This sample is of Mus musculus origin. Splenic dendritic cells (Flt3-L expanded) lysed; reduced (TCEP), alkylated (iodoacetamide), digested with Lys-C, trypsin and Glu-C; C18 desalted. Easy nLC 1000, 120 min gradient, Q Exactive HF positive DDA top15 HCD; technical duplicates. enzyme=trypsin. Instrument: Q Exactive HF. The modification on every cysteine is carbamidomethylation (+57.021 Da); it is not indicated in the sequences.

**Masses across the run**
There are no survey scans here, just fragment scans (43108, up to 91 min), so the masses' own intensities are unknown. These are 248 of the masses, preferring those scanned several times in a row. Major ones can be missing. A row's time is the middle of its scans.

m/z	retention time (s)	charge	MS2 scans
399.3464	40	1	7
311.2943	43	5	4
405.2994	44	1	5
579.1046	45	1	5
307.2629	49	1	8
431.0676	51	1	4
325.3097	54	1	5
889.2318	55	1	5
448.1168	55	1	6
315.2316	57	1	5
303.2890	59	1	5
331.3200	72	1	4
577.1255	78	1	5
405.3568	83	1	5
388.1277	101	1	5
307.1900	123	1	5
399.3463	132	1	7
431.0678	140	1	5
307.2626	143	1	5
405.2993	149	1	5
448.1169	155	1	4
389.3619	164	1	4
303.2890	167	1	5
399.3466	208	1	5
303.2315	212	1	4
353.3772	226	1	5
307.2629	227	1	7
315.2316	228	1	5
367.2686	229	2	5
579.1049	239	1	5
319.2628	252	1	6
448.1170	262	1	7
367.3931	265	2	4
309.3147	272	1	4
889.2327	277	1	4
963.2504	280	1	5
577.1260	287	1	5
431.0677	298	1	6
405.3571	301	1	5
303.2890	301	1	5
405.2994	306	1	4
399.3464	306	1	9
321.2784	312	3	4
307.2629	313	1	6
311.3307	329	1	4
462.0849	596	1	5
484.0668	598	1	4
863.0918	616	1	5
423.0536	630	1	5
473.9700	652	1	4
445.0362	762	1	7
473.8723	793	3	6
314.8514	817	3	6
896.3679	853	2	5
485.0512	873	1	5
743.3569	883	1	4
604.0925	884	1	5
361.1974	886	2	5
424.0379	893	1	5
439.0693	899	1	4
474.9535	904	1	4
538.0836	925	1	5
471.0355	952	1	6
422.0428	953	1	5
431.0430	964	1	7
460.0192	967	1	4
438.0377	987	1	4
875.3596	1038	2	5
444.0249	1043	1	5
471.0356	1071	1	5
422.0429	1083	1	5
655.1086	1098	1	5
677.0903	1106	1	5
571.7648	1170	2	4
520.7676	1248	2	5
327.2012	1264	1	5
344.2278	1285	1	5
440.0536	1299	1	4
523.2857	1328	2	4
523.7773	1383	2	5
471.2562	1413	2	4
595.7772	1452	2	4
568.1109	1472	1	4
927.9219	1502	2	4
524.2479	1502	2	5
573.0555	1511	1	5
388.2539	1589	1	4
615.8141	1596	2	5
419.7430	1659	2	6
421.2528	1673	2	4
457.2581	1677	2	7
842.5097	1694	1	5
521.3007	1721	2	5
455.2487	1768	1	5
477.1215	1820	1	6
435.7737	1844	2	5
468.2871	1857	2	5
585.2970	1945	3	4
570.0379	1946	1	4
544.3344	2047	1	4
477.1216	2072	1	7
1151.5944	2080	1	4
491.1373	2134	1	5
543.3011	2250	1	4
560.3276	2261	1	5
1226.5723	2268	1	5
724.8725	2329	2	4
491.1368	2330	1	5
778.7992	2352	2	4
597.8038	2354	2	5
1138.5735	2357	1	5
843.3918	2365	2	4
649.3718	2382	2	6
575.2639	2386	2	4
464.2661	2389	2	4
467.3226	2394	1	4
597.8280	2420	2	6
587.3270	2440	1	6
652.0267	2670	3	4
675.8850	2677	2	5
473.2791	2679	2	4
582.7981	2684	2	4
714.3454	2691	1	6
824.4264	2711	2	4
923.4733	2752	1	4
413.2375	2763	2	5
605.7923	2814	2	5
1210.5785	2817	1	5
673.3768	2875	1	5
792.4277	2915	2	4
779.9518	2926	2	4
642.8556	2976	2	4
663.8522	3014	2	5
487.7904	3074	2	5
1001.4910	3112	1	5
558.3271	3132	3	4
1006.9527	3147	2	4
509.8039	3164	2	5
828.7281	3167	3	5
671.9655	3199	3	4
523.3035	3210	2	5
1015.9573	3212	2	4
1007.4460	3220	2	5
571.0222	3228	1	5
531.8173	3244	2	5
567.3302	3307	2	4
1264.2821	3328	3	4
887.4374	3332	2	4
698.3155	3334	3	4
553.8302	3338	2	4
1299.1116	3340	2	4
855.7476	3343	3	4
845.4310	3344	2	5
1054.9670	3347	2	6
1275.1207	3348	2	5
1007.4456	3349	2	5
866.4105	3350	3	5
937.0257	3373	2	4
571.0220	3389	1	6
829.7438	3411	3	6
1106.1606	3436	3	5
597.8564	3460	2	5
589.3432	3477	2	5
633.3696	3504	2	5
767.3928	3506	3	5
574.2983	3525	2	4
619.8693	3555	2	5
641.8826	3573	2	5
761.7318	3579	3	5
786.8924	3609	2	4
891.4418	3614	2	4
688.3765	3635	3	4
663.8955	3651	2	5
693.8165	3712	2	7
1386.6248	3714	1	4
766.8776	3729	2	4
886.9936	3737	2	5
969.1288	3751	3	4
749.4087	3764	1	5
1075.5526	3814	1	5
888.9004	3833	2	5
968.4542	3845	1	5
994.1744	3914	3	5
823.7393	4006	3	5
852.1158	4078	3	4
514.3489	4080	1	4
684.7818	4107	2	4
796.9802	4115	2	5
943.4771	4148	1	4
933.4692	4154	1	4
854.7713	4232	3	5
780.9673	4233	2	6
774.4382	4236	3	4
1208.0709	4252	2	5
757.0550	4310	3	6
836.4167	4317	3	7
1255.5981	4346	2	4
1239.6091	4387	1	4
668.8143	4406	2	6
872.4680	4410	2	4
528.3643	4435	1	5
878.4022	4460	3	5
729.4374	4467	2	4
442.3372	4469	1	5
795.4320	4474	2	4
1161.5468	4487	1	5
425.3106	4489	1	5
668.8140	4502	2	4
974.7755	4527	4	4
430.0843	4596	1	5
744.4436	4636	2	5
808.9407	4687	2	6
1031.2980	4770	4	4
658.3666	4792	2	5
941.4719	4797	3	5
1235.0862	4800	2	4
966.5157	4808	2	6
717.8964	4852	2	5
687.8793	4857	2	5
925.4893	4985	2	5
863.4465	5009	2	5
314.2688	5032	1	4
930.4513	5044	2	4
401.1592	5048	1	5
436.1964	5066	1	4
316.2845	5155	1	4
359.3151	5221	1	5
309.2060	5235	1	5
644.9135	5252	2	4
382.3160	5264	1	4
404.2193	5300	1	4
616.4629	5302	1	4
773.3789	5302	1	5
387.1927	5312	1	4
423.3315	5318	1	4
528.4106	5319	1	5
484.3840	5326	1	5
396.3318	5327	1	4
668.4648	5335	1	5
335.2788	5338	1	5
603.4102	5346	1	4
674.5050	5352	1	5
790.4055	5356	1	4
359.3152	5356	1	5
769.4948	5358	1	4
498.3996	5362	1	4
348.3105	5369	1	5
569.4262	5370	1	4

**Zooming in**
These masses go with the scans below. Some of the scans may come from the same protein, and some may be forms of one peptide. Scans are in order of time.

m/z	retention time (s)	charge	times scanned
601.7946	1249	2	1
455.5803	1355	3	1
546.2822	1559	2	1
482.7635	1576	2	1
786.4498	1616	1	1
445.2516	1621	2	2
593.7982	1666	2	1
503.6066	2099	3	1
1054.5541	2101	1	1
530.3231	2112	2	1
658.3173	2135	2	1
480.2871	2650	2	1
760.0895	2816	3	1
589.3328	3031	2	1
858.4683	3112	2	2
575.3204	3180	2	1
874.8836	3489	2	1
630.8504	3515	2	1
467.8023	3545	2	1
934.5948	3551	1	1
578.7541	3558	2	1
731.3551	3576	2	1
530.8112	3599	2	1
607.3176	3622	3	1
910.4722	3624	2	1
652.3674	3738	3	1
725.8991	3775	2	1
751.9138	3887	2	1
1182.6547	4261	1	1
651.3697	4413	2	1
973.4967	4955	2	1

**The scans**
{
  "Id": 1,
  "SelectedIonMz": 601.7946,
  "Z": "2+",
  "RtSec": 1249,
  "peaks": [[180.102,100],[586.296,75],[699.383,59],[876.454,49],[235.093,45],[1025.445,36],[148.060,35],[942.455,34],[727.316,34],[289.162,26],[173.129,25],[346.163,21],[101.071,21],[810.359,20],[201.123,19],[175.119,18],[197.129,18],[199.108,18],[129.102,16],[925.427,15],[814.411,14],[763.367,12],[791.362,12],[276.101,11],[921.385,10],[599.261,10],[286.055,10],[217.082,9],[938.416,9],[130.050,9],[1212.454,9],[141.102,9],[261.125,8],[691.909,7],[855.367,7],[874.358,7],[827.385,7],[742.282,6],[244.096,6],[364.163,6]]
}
What it could be:
#1 LM(+15.99)QDLPAENR: 99%
Protein: Rho GTPase-activating protein 45 (Arhgap45, Q3TBD2)
Assigned peaks: y5 586.30, y6 699.38, y8 942.46, y2 289.16, Q immonium 101.07, y1 175.12, b2-CH4SO 197.13, y8-NH3 925.43, y7 814.41, b2 261.13

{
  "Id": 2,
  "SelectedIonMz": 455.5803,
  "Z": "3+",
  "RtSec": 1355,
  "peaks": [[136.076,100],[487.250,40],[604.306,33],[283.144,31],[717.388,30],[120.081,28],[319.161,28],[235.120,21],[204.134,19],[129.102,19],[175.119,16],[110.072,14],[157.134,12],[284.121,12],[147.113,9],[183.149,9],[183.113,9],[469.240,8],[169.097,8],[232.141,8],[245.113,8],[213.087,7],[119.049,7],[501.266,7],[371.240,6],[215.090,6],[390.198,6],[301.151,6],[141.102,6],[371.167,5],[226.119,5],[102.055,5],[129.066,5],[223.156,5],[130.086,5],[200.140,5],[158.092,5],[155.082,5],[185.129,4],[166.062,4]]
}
What it could be:
#1 IAGATPHITAAEGR: 80%
Protein: MICOS complex subunit Mic60 (Immt, Q8CAQ8), if the peptide is right
Assigned peaks: y6 604.31, y7 717.39, y1 175.12, H immonium 110.07, a2 157.13, y2 232.14, AGAT internal 301.15, E immonium 102.06, y1-NH3 158.09, b2 185.13

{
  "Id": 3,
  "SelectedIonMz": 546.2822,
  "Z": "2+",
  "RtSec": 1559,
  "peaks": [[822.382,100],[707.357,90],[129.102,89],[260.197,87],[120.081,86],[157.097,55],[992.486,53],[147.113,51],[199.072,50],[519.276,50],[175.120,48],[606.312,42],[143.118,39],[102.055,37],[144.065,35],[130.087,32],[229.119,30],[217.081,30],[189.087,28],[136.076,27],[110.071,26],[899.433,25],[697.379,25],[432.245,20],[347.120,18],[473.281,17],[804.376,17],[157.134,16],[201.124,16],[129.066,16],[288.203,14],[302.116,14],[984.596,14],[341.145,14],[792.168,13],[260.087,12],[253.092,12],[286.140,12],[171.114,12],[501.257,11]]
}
What it could be:
#1 VGLDTSSGDLK: 99%
Protein: Rho GTPase-activating protein 45 (Arhgap45, Q3TBD2)
Assigned peaks: y8 822.38, y7 707.36, a2 129.10, y2 260.20, b2 157.10, y10 992.49, y1 147.11, DT-H2O internal 199.07, y5 519.28, y6 606.31, GL-CO internal 143.12, y1-NH3 130.09, LD internal 229.12, DT internal 217.08, TS internal 189.09, y4 432.25, SSGD internal 347.12, y8-H2O 804.38, LD-CO internal 201.12, SGD internal 260.09, GLD internal 286.14, GL internal 171.11

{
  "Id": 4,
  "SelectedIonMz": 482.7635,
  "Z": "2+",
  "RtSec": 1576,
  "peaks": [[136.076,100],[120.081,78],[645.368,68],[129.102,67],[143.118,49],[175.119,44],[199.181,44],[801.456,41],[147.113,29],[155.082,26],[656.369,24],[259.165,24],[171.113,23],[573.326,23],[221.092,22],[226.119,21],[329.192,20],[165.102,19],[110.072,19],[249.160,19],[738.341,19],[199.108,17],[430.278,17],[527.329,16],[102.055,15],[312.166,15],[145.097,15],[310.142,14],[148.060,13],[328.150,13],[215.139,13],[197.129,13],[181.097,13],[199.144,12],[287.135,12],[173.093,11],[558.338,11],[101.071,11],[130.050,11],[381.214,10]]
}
What it could be:
#1 YGVSQALAR: 99%
Protein: SWI/SNF-related matrix-associated actin-dependent regulator of chromatin subfamily A member 4 (Smarca4, Q3TKT4)
Assigned peaks: Y immonium 136.08, y6 645.37, y1 175.12, y8 801.46, b2 221.09, y4 430.28, SQA internal 287.14, y5 558.34, Q immonium 101.07

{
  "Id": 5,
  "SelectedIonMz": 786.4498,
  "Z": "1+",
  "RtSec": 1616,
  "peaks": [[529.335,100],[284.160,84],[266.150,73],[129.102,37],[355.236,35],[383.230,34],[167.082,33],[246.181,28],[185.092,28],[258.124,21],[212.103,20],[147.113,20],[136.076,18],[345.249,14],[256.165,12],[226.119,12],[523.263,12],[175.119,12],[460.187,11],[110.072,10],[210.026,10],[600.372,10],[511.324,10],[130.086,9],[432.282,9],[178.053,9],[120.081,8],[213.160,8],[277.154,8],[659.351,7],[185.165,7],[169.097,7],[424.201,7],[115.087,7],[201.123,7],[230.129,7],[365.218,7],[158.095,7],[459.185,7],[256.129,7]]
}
What it could be:
#1 WAPSVVK: 99%
Protein: SWI/SNF-related matrix-associated actin-dependent regulator of chromatin subfamily A member 4 (Smarca4, Q3TKT4) (or a close relative)
Assigned peaks: y5 529.34, PSV internal 284.16, PSV-H2O internal 266.15, y1-H2O 129.10, PSVV internal 383.23, y2 246.18, b2 258.12, y1 147.11, y3 345.25, b5-H2O 523.26, y6 600.37, y5-H2O 511.32, y4 432.28, b4-H2O 424.20, a2 230.13, APS internal 256.13

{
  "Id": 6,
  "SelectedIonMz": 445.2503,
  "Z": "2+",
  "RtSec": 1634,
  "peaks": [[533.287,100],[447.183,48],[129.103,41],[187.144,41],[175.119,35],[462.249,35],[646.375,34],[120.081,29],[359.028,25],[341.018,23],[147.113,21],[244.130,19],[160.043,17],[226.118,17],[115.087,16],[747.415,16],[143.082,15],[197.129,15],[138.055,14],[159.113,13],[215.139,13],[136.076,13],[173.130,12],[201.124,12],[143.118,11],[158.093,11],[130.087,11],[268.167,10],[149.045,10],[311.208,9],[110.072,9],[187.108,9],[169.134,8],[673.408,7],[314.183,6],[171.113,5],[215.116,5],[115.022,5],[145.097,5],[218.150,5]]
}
What it could be:
#1 AATLAMVGR: 99%
Protein: Rho GTPase-activating protein 45 (Arhgap45, Q3TBD2)
Assigned peaks: y5 533.29, TL-CO internal 187.14, y1 175.12, y4 462.25, y6 646.38, b3 244.13, b3-H2O 226.12, a2 115.09, y7 747.42, b2 143.08, TL-H2O internal 197.13, TL internal 215.14, y1-NH3 158.09, y3-NH3 314.18, y2-NH3 215.12

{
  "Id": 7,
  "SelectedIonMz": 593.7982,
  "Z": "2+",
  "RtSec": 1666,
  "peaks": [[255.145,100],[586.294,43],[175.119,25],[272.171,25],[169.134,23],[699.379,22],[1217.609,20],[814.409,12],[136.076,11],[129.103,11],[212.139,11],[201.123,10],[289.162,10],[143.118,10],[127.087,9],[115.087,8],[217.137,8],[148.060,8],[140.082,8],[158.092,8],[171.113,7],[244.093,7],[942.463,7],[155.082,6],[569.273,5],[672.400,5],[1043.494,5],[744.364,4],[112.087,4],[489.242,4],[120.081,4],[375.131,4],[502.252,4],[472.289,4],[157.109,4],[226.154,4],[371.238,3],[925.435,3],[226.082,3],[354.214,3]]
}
Relative to scan 1, this peptide measures about 15.99 Da lighter. Recurring here: scan 1's y1, y2, y5, y6, y7 and y8.
What it could be:
#1 LMQDLPAENR: 99%
Protein: Rho GTPase-activating protein 45 (Arhgap45, Q3TBD2)
Assigned peaks: y5 586.29, y1 175.12, y6 699.38, y7 814.41, y2 289.16, a2 217.14, y1-NH3 158.09, y8 942.46, y5-NH3 569.27, R-NH3 immonium 112.09, y4 489.24, MQD internal 375.13, y1-H2O 157.11, y8-NH3 925.44

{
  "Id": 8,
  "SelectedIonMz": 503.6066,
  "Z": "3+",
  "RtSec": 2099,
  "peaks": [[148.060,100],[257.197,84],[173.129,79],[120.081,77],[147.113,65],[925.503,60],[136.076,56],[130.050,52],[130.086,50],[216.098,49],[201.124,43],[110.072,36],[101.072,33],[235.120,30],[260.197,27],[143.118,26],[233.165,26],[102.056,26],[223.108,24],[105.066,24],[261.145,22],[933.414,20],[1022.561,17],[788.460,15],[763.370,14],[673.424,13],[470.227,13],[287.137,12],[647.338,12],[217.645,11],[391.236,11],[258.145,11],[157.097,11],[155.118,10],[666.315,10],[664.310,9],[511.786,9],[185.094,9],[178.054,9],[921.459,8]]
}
What it could be:
#1 LSQASPHDISNVLK: 99%
Protein: Rho GTPase-activating protein 45 (Arhgap45, Q3TBD2)
Assigned peaks: a2 173.13, y1 147.11, y8 925.50, y1-NH3 130.09, b2 201.12, H immonium 110.07, Q immonium 101.07, y2 260.20, y9 1022.56, y7 788.46, y6 673.42, b5-NH3 470.23, SQA internal 287.14, PHDISN internal 664.31, y9++ 511.79

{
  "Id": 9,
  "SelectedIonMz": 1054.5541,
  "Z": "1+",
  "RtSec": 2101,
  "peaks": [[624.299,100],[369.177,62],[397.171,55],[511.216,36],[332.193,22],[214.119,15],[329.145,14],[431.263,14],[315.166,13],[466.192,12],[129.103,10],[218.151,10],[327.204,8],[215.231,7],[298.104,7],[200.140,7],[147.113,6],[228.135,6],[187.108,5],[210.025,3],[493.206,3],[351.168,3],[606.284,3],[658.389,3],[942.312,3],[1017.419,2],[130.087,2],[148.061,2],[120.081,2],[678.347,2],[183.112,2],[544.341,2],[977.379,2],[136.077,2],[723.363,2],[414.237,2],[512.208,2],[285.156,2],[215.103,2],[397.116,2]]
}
What it could be:
#1 (-17.03)-QADVNLVNAK: 99%
Protein: D-3-phosphoglycerate dehydrogenase (Phgdh, Q61753)
Assigned peaks: b6 624.30, a4 369.18, b4 397.17, b5 511.22, y3 332.19, VN internal 214.12, DVN internal 329.15, y4 431.26, y1-H2O 129.10, y2 218.15, VNL internal 327.20, b3 298.10, y2-H2O 200.14, y1 147.11, NL internal 228.14, DV-CO internal 187.11, b5-H2O 493.21, b6-H2O 606.28, y6 658.39, y5 544.34, b7 723.36, VNA internal 285.16, DV internal 215.10

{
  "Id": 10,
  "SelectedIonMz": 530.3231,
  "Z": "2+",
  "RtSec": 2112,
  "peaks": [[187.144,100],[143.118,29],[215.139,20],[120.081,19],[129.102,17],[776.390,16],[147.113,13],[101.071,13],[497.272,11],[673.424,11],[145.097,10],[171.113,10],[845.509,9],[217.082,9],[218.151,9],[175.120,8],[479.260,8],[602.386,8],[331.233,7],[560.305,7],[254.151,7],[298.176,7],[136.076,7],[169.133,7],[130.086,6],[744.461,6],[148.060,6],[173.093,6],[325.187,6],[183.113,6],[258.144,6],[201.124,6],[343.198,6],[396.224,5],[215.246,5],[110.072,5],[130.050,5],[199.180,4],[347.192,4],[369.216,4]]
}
What it could be:
#1 TLTAAGTLIAK: 99%
Protein: Rho GTPase-activating protein 45 (Arhgap45, Q3TBD2)
Assigned peaks: a2 187.14, b2 215.14, y1-H2O 129.10, y1 147.11, b6-H2O 497.27, y7 673.42, TA-CO internal 145.10, y9 845.51, y2 218.15, y6 602.39, y3 331.23, b3-H2O 298.18, y1-NH3 130.09, y8 744.46, TA internal 173.09, y2-NH3 201.12, AGTL internal 343.20, b4-H2O 369.22

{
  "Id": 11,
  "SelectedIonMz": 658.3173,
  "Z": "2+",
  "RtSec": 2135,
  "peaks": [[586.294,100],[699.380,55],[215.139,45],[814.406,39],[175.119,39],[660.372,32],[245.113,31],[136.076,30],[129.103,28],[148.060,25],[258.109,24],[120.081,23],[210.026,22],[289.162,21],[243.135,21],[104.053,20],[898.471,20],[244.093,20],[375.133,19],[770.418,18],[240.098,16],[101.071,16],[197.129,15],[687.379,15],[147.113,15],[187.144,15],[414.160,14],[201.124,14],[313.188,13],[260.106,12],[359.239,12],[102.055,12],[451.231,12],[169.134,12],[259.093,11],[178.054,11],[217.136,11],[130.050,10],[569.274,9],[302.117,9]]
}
Against scan 7, this peptide measures about 129.04 Da heavier. Recurring here: that scan's y1, y2, y5, y6 and y7.
What it could be:
#1 ELMQDLPAENR: 99%
Protein: Rho GTPase-activating protein 45 (Arhgap45, Q3TBD2)
Assigned peaks: y5 586.29, y6 699.38, a2 215.14, y7 814.41, y1 175.12, y2 289.16, b2 243.14, M immonium 104.05, QD internal 244.09, MQD internal 375.13, Q immonium 101.07, MQ internal 260.11, a1 102.06, y5-NH3 569.27

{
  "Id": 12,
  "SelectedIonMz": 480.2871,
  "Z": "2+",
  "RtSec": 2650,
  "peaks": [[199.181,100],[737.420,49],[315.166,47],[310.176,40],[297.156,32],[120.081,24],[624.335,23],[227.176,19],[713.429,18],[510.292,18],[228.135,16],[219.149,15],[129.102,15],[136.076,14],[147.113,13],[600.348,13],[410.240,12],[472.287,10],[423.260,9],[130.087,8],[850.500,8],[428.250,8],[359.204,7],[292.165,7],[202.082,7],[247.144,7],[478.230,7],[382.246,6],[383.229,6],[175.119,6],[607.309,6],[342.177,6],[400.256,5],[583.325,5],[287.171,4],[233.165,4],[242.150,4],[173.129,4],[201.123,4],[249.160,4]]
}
What it could be:
#1 VFIQLPSR: 99%
Protein: SWI/SNF-related matrix-associated actin-dependent regulator of chromatin subfamily A member 4 (Smarca4, Q3TKT4) (or a close relative)
Assigned peaks: F immonium 120.08, y6 713.43, y4-NH3++ 228.14, a2 219.15, y5 600.35, y4 472.29, y3 359.20, y5-NH3++ 292.17, b2 247.14, y1 175.12, y3-NH3 342.18, y5-NH3 583.33

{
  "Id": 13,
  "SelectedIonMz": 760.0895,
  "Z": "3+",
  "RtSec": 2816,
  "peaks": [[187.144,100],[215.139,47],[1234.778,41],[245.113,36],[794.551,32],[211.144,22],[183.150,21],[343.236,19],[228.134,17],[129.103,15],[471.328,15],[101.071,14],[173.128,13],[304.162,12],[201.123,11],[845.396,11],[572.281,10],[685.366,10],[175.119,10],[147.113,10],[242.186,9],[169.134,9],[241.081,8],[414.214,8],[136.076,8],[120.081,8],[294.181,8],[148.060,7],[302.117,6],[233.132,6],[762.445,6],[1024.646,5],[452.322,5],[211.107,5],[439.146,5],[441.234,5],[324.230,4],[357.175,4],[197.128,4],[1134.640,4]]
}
What it could be:
#1 TIVQEEDTQPLTEPIIKPVK: 90%
Protein: 116 kDa U5 small nuclear ribonucleoprotein component (Eftud2, O08810)
Assigned peaks: a2 187.14, b2 215.14, y11 1234.78, y7 794.55, PL internal 211.14, PL-CO internal 183.15, y3 343.24, VQ internal 228.13, y1-H2O 129.10, y4 471.33, Q immonium 101.07, y1 147.11, IK internal 242.19, y9 1024.65, PIIK internal 452.32, PLTE internal 441.23, PII internal 324.23, VQE internal 357.18, b2-H2O 197.13

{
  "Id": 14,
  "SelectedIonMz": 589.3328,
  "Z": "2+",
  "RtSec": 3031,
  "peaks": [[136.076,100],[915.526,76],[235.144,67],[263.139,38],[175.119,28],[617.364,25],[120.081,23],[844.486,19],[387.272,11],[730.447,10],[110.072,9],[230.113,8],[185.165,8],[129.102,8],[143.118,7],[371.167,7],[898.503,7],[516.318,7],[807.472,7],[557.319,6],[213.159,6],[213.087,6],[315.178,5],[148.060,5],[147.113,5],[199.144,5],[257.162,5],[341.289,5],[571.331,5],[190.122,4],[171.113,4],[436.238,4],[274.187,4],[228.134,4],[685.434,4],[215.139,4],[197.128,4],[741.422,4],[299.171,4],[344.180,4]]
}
What it could be:
#1 YVANLTELVR: 99%
Protein: SWI/SNF-related matrix-associated actin-dependent regulator of chromatin subfamily A member 4 (Smarca4, Q3TKT4)
Assigned peaks: Y immonium 136.08, y8 915.53, a2 235.14, b2 263.14, y1 175.12, y5 617.36, y7 844.49, y3 387.27, y6 730.45, LV-CO internal 185.17, VA-CO internal 143.12, y8-NH3 898.50, y4 516.32, LV internal 213.16, y2-NH3 257.16, VA internal 171.11, y2 274.19, NL internal 228.13, LT internal 215.14, LT-H2O internal 197.13, ANL internal 299.17, LTE internal 344.18

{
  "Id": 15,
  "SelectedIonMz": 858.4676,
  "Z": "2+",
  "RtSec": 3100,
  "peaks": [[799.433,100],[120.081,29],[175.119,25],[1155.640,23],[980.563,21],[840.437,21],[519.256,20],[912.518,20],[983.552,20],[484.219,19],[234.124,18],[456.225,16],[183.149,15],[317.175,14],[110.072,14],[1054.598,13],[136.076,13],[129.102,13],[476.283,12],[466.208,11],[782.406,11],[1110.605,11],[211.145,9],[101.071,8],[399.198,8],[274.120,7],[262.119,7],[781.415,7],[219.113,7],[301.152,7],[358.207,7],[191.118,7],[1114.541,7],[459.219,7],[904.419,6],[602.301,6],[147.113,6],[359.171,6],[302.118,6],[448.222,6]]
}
What it could be:
#1 FTQALTAAIPPESLTR: 99%
Protein: MICOS complex subunit Mic60 (Immt, Q8CAQ8)
Assigned peaks: y7 799.43, F immonium 120.08, y1 175.12, y11 1155.64, y8 912.52, y9 983.55, IP-CO internal 183.15, y10 1054.60, y4 476.28, y7-NH3 782.41, IP internal 211.15, Q immonium 101.07, y7-H2O 781.42, TQA internal 301.15, b3-H2O 359.17, b4 448.22

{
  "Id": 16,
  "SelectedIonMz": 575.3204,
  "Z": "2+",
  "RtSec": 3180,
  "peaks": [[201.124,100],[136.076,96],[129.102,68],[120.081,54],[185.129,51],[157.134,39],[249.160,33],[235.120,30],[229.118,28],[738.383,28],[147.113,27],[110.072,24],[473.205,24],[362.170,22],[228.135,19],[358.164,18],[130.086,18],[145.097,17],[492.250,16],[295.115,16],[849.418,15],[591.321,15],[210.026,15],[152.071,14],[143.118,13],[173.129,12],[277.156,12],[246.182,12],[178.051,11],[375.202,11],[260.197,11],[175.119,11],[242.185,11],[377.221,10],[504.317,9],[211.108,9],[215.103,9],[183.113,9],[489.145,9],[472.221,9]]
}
What it could be:
#1 IAVQFVDMVK: 99%
Protein: D-3-phosphoglycerate dehydrogenase (Phgdh, Q61753)
Assigned peaks: y1-H2O 129.10, F immonium 120.08, b2 185.13, a2 157.13, y6 738.38, y1 147.11, FVD internal 362.17, y1-NH3 130.09, y4 492.25, y7-NH3 849.42, y5 591.32, y2 246.18, VQF internal 375.20, y3 377.22

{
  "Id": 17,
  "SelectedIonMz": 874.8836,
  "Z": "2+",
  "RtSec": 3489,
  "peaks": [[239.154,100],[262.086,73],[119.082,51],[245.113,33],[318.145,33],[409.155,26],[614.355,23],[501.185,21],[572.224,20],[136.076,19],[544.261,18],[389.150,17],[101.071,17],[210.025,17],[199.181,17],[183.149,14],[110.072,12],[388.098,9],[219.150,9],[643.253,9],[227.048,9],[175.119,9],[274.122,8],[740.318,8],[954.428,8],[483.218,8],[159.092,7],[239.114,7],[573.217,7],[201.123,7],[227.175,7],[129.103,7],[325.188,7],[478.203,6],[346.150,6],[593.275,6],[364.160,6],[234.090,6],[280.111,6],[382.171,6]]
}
What it could be:
#1 TCFVDCLIEQTHPE: 90%
Protein: 116 kDa U5 small nuclear ribonucleoprotein component (Eftud2, O08810)
Assigned peaks: b2 262.09, y2 245.11, b3 409.16, DCL internal 389.15, Q immonium 101.07, H immonium 110.07, y6 740.32, y4 483.22, y5-H2O 593.28, y3-H2O 364.16, a2 234.09, y3 382.17

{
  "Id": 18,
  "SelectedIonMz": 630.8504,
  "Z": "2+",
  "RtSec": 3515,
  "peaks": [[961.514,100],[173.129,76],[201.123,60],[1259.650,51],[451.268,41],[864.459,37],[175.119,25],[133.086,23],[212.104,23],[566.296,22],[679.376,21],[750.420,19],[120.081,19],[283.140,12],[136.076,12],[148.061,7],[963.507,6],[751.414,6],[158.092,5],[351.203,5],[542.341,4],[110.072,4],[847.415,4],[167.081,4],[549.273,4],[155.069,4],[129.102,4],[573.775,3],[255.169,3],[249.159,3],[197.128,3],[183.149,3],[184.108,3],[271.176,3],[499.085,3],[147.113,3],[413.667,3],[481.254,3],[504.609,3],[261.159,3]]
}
What it could be:
#1 SLVPNALDYIR: 99%
Protein: U4/U6 small nuclear ribonucleoprotein Prp31 (Prpf31, Q8CCF0)
Assigned peaks: y8 961.51, a2 173.13, b2 201.12, y3 451.27, y7 864.46, y1 175.12, PN internal 212.10, y4 566.30, y5 679.38, y6 750.42, PNA internal 283.14, Y immonium 136.08, y1-NH3 158.09, y4-NH3 549.27, VP internal 197.13, PN-CO internal 184.11, y2-NH3 271.18, y8++ 481.25

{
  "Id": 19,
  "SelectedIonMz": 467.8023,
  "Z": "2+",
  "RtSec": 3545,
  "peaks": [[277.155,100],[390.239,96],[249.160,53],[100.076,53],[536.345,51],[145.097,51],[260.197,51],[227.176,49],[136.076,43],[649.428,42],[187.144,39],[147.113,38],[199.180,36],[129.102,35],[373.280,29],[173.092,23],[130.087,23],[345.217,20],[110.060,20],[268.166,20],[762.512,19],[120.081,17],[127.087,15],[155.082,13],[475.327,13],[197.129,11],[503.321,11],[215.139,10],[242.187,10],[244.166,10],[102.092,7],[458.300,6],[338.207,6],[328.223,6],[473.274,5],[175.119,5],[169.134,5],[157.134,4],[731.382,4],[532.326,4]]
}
What it could be:
#1 ATLLYLLK: 99%
Protein: Rho GTPase-activating protein 45 (Arhgap45, Q3TBD2)
Assigned peaks: LLY internal 390.24, y4 536.35, a2 145.10, y2 260.20, Y immonium 136.08, y5 649.43, y1 147.11, y1-H2O 129.10, y3 373.28, b2 173.09, y1-NH3 130.09, b3-H2O 268.17, y6 762.51, b2-H2O 155.08, LLYL internal 503.32, y2-H2O 242.19, TLL internal 328.22

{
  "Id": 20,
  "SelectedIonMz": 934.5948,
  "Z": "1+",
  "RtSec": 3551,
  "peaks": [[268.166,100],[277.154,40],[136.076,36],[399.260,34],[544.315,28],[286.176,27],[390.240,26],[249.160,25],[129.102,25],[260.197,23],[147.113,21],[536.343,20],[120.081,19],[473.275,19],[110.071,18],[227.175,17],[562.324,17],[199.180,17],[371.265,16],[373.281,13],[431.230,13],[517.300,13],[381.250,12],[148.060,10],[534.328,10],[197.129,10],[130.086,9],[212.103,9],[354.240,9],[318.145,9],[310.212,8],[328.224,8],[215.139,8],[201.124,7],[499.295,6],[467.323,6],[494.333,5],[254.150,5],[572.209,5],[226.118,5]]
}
Same neutral mass as scan 19, at another charge and at about the same time. Recurring here: that scan's y1, y2, y3 and y4.
What it could be:
#1 ATLLYLLK: 99%
Protein: Rho GTPase-activating protein 45 (Arhgap45, Q3TBD2)
Assigned peaks: Y immonium 136.08, b4 399.26, b5-H2O 544.32, b3 286.18, LLY internal 390.24, y1-H2O 129.10, y2 260.20, y1 147.11, y4 536.34, b5 562.32, a4 371.27, y3 373.28, b4-H2O 381.25, a5 534.33, TLL-H2O internal 310.21, TLL internal 328.22

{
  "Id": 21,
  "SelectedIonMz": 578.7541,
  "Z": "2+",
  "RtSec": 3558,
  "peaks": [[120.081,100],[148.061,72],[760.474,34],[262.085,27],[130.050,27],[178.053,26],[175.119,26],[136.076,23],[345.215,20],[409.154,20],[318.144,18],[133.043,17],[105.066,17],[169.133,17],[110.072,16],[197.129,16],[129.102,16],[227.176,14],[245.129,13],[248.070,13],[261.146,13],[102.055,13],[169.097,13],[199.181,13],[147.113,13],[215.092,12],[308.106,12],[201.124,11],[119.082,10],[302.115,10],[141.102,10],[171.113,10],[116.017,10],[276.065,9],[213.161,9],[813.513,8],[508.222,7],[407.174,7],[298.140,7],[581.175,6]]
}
Relative to scan 17, the neutral mass is about 592.26 Da lighter. Recurring here: that scan's b2 and b3. Shifted by that mass: that scan's y6 to 148.06 (y1 here).
What it could be:
#1 TCFVDCLIE: 99%
Protein: 116 kDa U5 small nuclear ribonucleoprotein component (Eftud2, O08810)
Assigned peaks: F immonium 120.08, y1 148.06, b2 262.09, y1-H2O 130.05, b3 409.15, C(cam) immonium 133.04, y2 261.15, E immonium 102.06, b4 508.22, CFV internal 407.17

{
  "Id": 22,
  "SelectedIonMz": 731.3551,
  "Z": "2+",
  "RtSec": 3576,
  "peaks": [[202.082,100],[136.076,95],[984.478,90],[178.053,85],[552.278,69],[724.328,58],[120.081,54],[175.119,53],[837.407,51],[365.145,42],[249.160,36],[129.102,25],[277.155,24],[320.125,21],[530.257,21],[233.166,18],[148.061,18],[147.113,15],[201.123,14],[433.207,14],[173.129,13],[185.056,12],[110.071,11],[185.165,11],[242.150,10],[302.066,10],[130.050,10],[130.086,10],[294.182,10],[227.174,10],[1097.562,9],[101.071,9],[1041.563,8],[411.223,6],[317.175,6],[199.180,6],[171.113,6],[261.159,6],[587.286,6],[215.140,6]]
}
What it could be:
#1 SNYLFLGDYVDR: 99%
Protein: Serine/threonine-protein phosphatase PP1-alpha catalytic subunit (Ppp1ca, P62137) (or a close relative)
Assigned peaks: b2 202.08, Y immonium 136.08, y8 984.48, y4 552.28, y6 724.33, F immonium 120.08, y1 175.12, y7 837.41, b3 365.15, YL-CO internal 249.16, YL internal 277.16, LF-CO internal 233.17, FLGD internal 433.21, b2-NH3 185.06, y9 1097.56, LG internal 171.11, LF internal 261.16

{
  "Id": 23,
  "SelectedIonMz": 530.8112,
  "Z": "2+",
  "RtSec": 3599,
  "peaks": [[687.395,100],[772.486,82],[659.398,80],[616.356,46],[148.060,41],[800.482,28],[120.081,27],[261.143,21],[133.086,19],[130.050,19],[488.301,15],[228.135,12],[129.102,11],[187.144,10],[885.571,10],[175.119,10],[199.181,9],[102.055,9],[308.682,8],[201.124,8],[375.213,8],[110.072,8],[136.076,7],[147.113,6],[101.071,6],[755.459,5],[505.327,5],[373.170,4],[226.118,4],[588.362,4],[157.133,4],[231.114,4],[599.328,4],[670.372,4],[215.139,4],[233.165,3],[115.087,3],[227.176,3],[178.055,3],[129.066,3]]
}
What it could be:
#1 RAFLQAILE: 99%
Protein: SWI/SNF-related matrix-associated actin-dependent regulator of chromatin subfamily A member 4 (Smarca4, Q3TKT4) (or a close relative)
Assigned peaks: b6 687.40, a7 772.49, a6 659.40, b5 616.36, y1 148.06, b7 800.48, F immonium 120.08, y2 261.14, y1-H2O 130.05, b4 488.30, IL-CO internal 199.18, E immonium 102.06, b5++ 308.68, b3 375.21, Q immonium 101.07, a5 588.36, b5-NH3 599.33, b6-NH3 670.37, IL internal 227.18

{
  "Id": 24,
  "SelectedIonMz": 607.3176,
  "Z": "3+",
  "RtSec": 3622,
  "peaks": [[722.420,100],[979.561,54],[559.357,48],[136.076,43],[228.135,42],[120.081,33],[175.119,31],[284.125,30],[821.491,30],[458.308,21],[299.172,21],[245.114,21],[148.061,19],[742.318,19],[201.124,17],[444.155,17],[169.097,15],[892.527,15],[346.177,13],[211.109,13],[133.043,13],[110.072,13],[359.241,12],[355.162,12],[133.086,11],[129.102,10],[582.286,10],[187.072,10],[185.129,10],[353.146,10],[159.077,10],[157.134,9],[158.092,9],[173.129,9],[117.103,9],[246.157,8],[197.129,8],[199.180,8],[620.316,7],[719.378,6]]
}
What it could be:
#1 VQAPADCVSAVYTVLAR: 99%
Protein: 116 kDa U5 small nuclear ribonucleoprotein component (Eftud2, O08810)
Assigned peaks: y6 722.42, y9 979.56, y5 559.36, Y immonium 136.08, b2 228.14, y1 175.12, PAD internal 284.13, y7 821.49, y4 458.31, b3 299.17, b7 742.32, TV internal 201.12, PADC internal 444.16, AP internal 169.10, y8 892.53, b2-NH3 211.11, C(cam) immonium 133.04, y3 359.24, APAD internal 355.16, b6 582.29, AD internal 187.07, LA internal 185.13, SA internal 159.08, LA-CO internal 157.13, y1-NH3 158.09, TV-CO internal 173.13, y2 246.16

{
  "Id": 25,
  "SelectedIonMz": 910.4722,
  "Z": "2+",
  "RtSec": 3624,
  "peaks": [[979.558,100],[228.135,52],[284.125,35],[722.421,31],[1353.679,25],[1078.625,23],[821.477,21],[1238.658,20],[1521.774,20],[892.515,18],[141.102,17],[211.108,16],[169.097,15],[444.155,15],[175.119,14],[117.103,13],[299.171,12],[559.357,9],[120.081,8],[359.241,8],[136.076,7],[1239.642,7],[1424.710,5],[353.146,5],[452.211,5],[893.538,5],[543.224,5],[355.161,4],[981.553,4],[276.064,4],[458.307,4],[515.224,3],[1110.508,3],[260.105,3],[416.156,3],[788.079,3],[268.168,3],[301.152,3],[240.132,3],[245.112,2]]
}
The same neutral mass as scan 24, in a different charge state and at about the same time. Shared peaks include scan 24's b2, b3, y1, y3, y4, y5, y6 and y9.
What it could be:
#1 VQAPADCVSAVYTVLAR: 99%
Protein: 116 kDa U5 small nuclear ribonucleoprotein component (Eftud2, O08810)
Assigned peaks: y9 979.56, b2 228.14, PAD internal 284.13, y6 722.42, y12 1353.68, y10 1078.63, y11 1238.66, y14 1521.77, AP-CO internal 141.10, b2-NH3 211.11, AP internal 169.10, PADC internal 444.16, y1 175.12, b3 299.17, y5 559.36, y3 359.24, Y immonium 136.08, y13 1424.71, PADCV internal 543.22, APAD internal 355.16, DC internal 276.06, y4 458.31, CV internal 260.11

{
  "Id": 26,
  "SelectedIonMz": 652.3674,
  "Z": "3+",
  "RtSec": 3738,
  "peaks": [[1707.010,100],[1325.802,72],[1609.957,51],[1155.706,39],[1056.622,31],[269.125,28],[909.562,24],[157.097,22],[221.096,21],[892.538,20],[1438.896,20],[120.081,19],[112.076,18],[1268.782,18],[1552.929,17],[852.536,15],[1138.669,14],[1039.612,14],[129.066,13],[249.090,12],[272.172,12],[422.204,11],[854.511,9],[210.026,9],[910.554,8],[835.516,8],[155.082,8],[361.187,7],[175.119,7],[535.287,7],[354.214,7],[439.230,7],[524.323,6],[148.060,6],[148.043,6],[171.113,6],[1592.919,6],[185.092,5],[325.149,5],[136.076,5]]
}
What it could be:
#1 M(+15.99)TPGNLGIVFGPTLLRPR: 99%
Protein: Rho GTPase-activating protein 45 (Arhgap45, Q3TBD2)
Assigned peaks: y16 1707.01, y12 1325.80, y15 1609.96, y10 1155.71, y9 1056.62, PGN internal 269.13, y8 909.56, a2 221.10, y8-NH3 892.54, y13 1438.90, F immonium 120.08, y11 1268.78, y14 1552.93, y7 852.54, y10-NH3 1138.67, y9-NH3 1039.61, b2 249.09, y2 272.17, y7-NH3 835.52, PG internal 155.08, y1 175.12, PGNLG internal 439.23, y4-NH3 524.32, LG internal 171.11, y15-NH3 1592.92, b2-CH4SO 185.09

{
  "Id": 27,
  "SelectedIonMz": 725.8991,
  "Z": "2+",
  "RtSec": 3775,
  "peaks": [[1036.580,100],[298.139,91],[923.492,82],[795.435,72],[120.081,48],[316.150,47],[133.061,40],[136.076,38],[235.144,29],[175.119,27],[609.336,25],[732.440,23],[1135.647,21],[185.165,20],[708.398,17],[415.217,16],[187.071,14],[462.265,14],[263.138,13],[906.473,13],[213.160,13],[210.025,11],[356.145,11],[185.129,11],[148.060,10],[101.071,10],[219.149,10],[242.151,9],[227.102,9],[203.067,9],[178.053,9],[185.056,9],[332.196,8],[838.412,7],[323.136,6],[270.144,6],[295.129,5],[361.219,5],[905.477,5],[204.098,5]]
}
What it could be:
#1 DSIVLQSVFTSVR: 99%
Protein: SWI/SNF-related matrix-associated actin-dependent regulator of chromatin subfamily A member 4 (Smarca4, Q3TKT4)
Assigned peaks: y9 1036.58, b3-H2O 298.14, y8 923.49, y7 795.44, F immonium 120.08, b3 316.15, y1 175.12, y5 609.34, y10 1135.65, IV-CO internal 185.17, y6 708.40, b4 415.22, y4 462.27, y8-NH3 906.47, IV internal 213.16, Q immonium 101.07, LQ internal 242.15, b2 203.07, b2-H2O 185.06, y3 361.22, y8-H2O 905.48

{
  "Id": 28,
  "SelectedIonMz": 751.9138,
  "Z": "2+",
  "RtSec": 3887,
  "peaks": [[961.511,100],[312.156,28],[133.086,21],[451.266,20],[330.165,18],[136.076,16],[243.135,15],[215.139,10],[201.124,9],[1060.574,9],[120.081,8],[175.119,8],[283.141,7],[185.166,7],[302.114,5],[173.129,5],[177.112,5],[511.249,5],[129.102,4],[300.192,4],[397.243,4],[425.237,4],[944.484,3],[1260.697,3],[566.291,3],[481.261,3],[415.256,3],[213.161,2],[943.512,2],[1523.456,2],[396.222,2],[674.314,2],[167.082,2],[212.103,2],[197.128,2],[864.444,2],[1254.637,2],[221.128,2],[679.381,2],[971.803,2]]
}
Relative to scan 18, this peptide measures about 242.13 Da heavier. Recurring here: scan 18's y1, y3, y4, y5, y7, y8 and y8++.
What it could be:
#1 LESLVPNALDYIR: 99%
Protein: U4/U6 small nuclear ribonucleoprotein Prp31 (Prpf31, Q8CCF0)
Assigned peaks: y8 961.51, b3-H2O 312.16, y3 451.27, b3 330.17, Y immonium 136.08, b2 243.14, a2 215.14, SL internal 201.12, y9 1060.57, y1 175.12, PNA internal 283.14, LV-CO internal 185.17, SL-CO internal 173.13, PNALD internal 511.25, SLV internal 300.19, SLVP internal 397.24, b4-H2O 425.24, y8-NH3 944.48, y11 1260.70, y4 566.29, y8++ 481.26, LV internal 213.16, y8-H2O 943.51, PNAL internal 396.22, PNALDY internal 674.31, PN internal 212.10, VP internal 197.13, y7 864.44, y5 679.38

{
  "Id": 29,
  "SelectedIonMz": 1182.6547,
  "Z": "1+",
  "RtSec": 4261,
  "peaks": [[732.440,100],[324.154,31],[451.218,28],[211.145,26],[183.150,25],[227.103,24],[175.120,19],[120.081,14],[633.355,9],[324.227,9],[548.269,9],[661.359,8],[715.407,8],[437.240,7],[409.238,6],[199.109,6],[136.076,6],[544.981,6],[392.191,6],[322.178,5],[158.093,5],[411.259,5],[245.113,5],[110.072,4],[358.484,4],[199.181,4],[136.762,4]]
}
What it could be:
#1 (-17.03)-QLPEPLISFR: 98%
Protein: Rho GTPase-activating protein 45 (Arhgap45, Q3TBD2)
Assigned peaks: y6 732.44, PEP internal 324.15, b4 451.22, LP internal 211.15, LP-CO internal 183.15, PE internal 227.10, y1 175.12, F immonium 120.08, PLI internal 324.23, b5 548.27, b6 661.36, y6-NH3 715.41, LPEP internal 437.24, PE-CO internal 199.11, b3 322.18, PLIS internal 411.26

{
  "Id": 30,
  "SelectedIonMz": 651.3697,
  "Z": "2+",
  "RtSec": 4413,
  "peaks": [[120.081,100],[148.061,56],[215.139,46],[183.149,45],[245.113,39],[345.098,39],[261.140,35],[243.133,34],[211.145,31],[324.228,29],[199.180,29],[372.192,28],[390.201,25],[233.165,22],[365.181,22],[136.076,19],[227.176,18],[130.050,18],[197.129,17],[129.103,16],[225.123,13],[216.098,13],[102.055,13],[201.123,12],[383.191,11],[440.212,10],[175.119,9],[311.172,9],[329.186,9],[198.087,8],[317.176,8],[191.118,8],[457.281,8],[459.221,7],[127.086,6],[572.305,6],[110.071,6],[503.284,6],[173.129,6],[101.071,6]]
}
What it could be:
#1 EIFLSQPILLE: 99%
Protein: Serine/threonine-protein phosphatase PP1-alpha catalytic subunit (Ppp1ca, P62137) (or a close relative)
Assigned peaks: F immonium 120.08, y1 148.06, a2 215.14, PI-CO internal 183.15, y2 261.14, b2 243.13, PI internal 211.15, PIL internal 324.23, IL-CO internal 199.18, b3-H2O 372.19, b3 390.20, IL internal 227.18, y1-H2O 130.05, b2-H2O 225.12, SQ internal 216.10, a1 102.06, LS internal 201.12, SQ-H2O internal 198.09, b5-H2O 572.31, b4 503.28, LS-CO internal 173.13, Q immonium 101.07

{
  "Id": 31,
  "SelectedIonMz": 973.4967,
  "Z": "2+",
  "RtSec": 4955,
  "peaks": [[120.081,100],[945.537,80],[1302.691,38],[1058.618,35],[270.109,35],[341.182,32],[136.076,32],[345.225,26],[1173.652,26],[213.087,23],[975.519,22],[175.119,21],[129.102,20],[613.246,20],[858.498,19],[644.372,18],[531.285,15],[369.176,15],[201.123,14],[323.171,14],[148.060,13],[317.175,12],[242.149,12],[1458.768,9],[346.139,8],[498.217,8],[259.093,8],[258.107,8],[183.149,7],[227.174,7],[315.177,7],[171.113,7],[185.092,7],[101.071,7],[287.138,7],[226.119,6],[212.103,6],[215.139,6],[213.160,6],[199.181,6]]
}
What it could be:
#1 GAFPDGVEDISTLLADVAR: 99%
Protein: Rho GTPase-activating protein 45 (Arhgap45, Q3TBD2)
Assigned peaks: F immonium 120.08, y9 945.54, y12 1302.69, y10 1058.62, PDG internal 270.11, y3 345.23, y11 1173.65, PD internal 213.09, y1 175.12, PDGVED internal 613.25, y8 858.50, y6 644.37, y5 531.29, PDGV internal 369.18, IS internal 201.12, y14 1458.77, PDGVE internal 498.22, LL internal 227.17, VA internal 171.11, PD-CO internal 185.09, a2 101.07, TL internal 215.14, LL-CO internal 199.18

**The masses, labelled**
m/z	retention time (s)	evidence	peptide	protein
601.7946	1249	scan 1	LM(+15.99)QDLPAENR	Arhgap45
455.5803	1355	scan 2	IAGATPHITAAEGR (uncertain)	Immt, if the peptide is right
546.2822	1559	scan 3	VGLDTSSGDLK	Arhgap45
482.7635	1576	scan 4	YGVSQALAR	Smarca4
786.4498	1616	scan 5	WAPSVVK	Smarca4 (or a close relative)
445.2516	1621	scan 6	AATLAMVGR	Arhgap45
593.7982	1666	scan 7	LMQDLPAENR	Arhgap45
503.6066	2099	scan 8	LSQASPHDISNVLK	Arhgap45
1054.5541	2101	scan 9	(-17.03)-QADVNLVNAK	Phgdh
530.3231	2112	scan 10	TLTAAGTLIAK	Arhgap45
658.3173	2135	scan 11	ELMQDLPAENR	Arhgap45
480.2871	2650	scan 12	VFIQLPSR	Smarca4 (or a close relative)
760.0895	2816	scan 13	TIVQEEDTQPLTEPIIKPVK	Eftud2
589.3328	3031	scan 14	YVANLTELVR	Smarca4
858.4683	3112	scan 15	FTQALTAAIPPESLTR	Immt
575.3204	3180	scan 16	IAVQFVDMVK	Phgdh
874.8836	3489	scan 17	TCFVDCLIEQTHPE	Eftud2
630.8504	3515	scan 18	SLVPNALDYIR	Prpf31
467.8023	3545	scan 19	ATLLYLLK	Arhgap45
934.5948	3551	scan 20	ATLLYLLK	Arhgap45
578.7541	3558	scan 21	TCFVDCLIE	Eftud2
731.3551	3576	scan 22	SNYLFLGDYVDR	Ppp1ca (or a close relative)
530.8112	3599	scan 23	RAFLQAILE	Smarca4 (or a close relative)
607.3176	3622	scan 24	VQAPADCVSAVYTVLAR	Eftud2
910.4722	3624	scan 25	VQAPADCVSAVYTVLAR	Eftud2
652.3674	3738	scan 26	M(+15.99)TPGNLGIVFGPTLLRPR	Arhgap45
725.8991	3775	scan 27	DSIVLQSVFTSVR	Smarca4
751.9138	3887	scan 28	LESLVPNALDYIR	Prpf31
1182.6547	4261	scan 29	(-17.03)-QLPEPLISFR	Arhgap45
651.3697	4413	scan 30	EIFLSQPILLE	Ppp1ca (or a close relative)
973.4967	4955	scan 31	GAFPDGVEDISTLLADVAR	Arhgap45

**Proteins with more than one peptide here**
- Scans 1, 3, 6, 7, 8, 10, 11, 19, 20, 26, 29 and 31: 10 peptides of Rho GTPase-activating protein 45 (Arhgap45, Q3TBD2). These scans cover residues 106-124, 175-185, 628-638, 818-831, 836-845, 879-887, 890-908 and 922-939 of its 1116 residues.
- Scans 4, 5, 12, 14, 23 and 27: 6 peptides of SWI/SNF-related matrix-associated actin-dependent regulator of chromatin subfamily A member 4 (Smarca4, Q3TKT4). These scans cover residues 560-569, 718-726, 825-831, 1244-1252, 1450-1457 and 1515-1527 of its 1613 residues. 3 of the peptides could also come from a close relative.
- Scans 9 and 16: 2 peptides of D-3-phosphoglycerate dehydrogenase (Phgdh, Q61753). These scans cover residues 299-308 and 385-394 of its 533 residues.
- Scans 13, 17, 21, 24 and 25: 4 peptides of 116 kDa U5 small nuclear ribonucleoprotein component (Eftud2, O08810). These scans cover residues 78-97, 142-155 and 835-851 of its 971 residues.
- Scans 18 and 28: 2 peptides of U4/U6 small nuclear ribonucleoprotein Prp31 (Prpf31, Q8CCF0). These scans cover residues 125-137 of its 499 residues.
- Scans 22 and 30: 2 peptides of Serine/threonine-protein phosphatase PP1-alpha catalytic subunit (Ppp1ca, P62137). These scans cover residues 44-54 and 85-96 of its 330 residues. Each could also come from a close relative.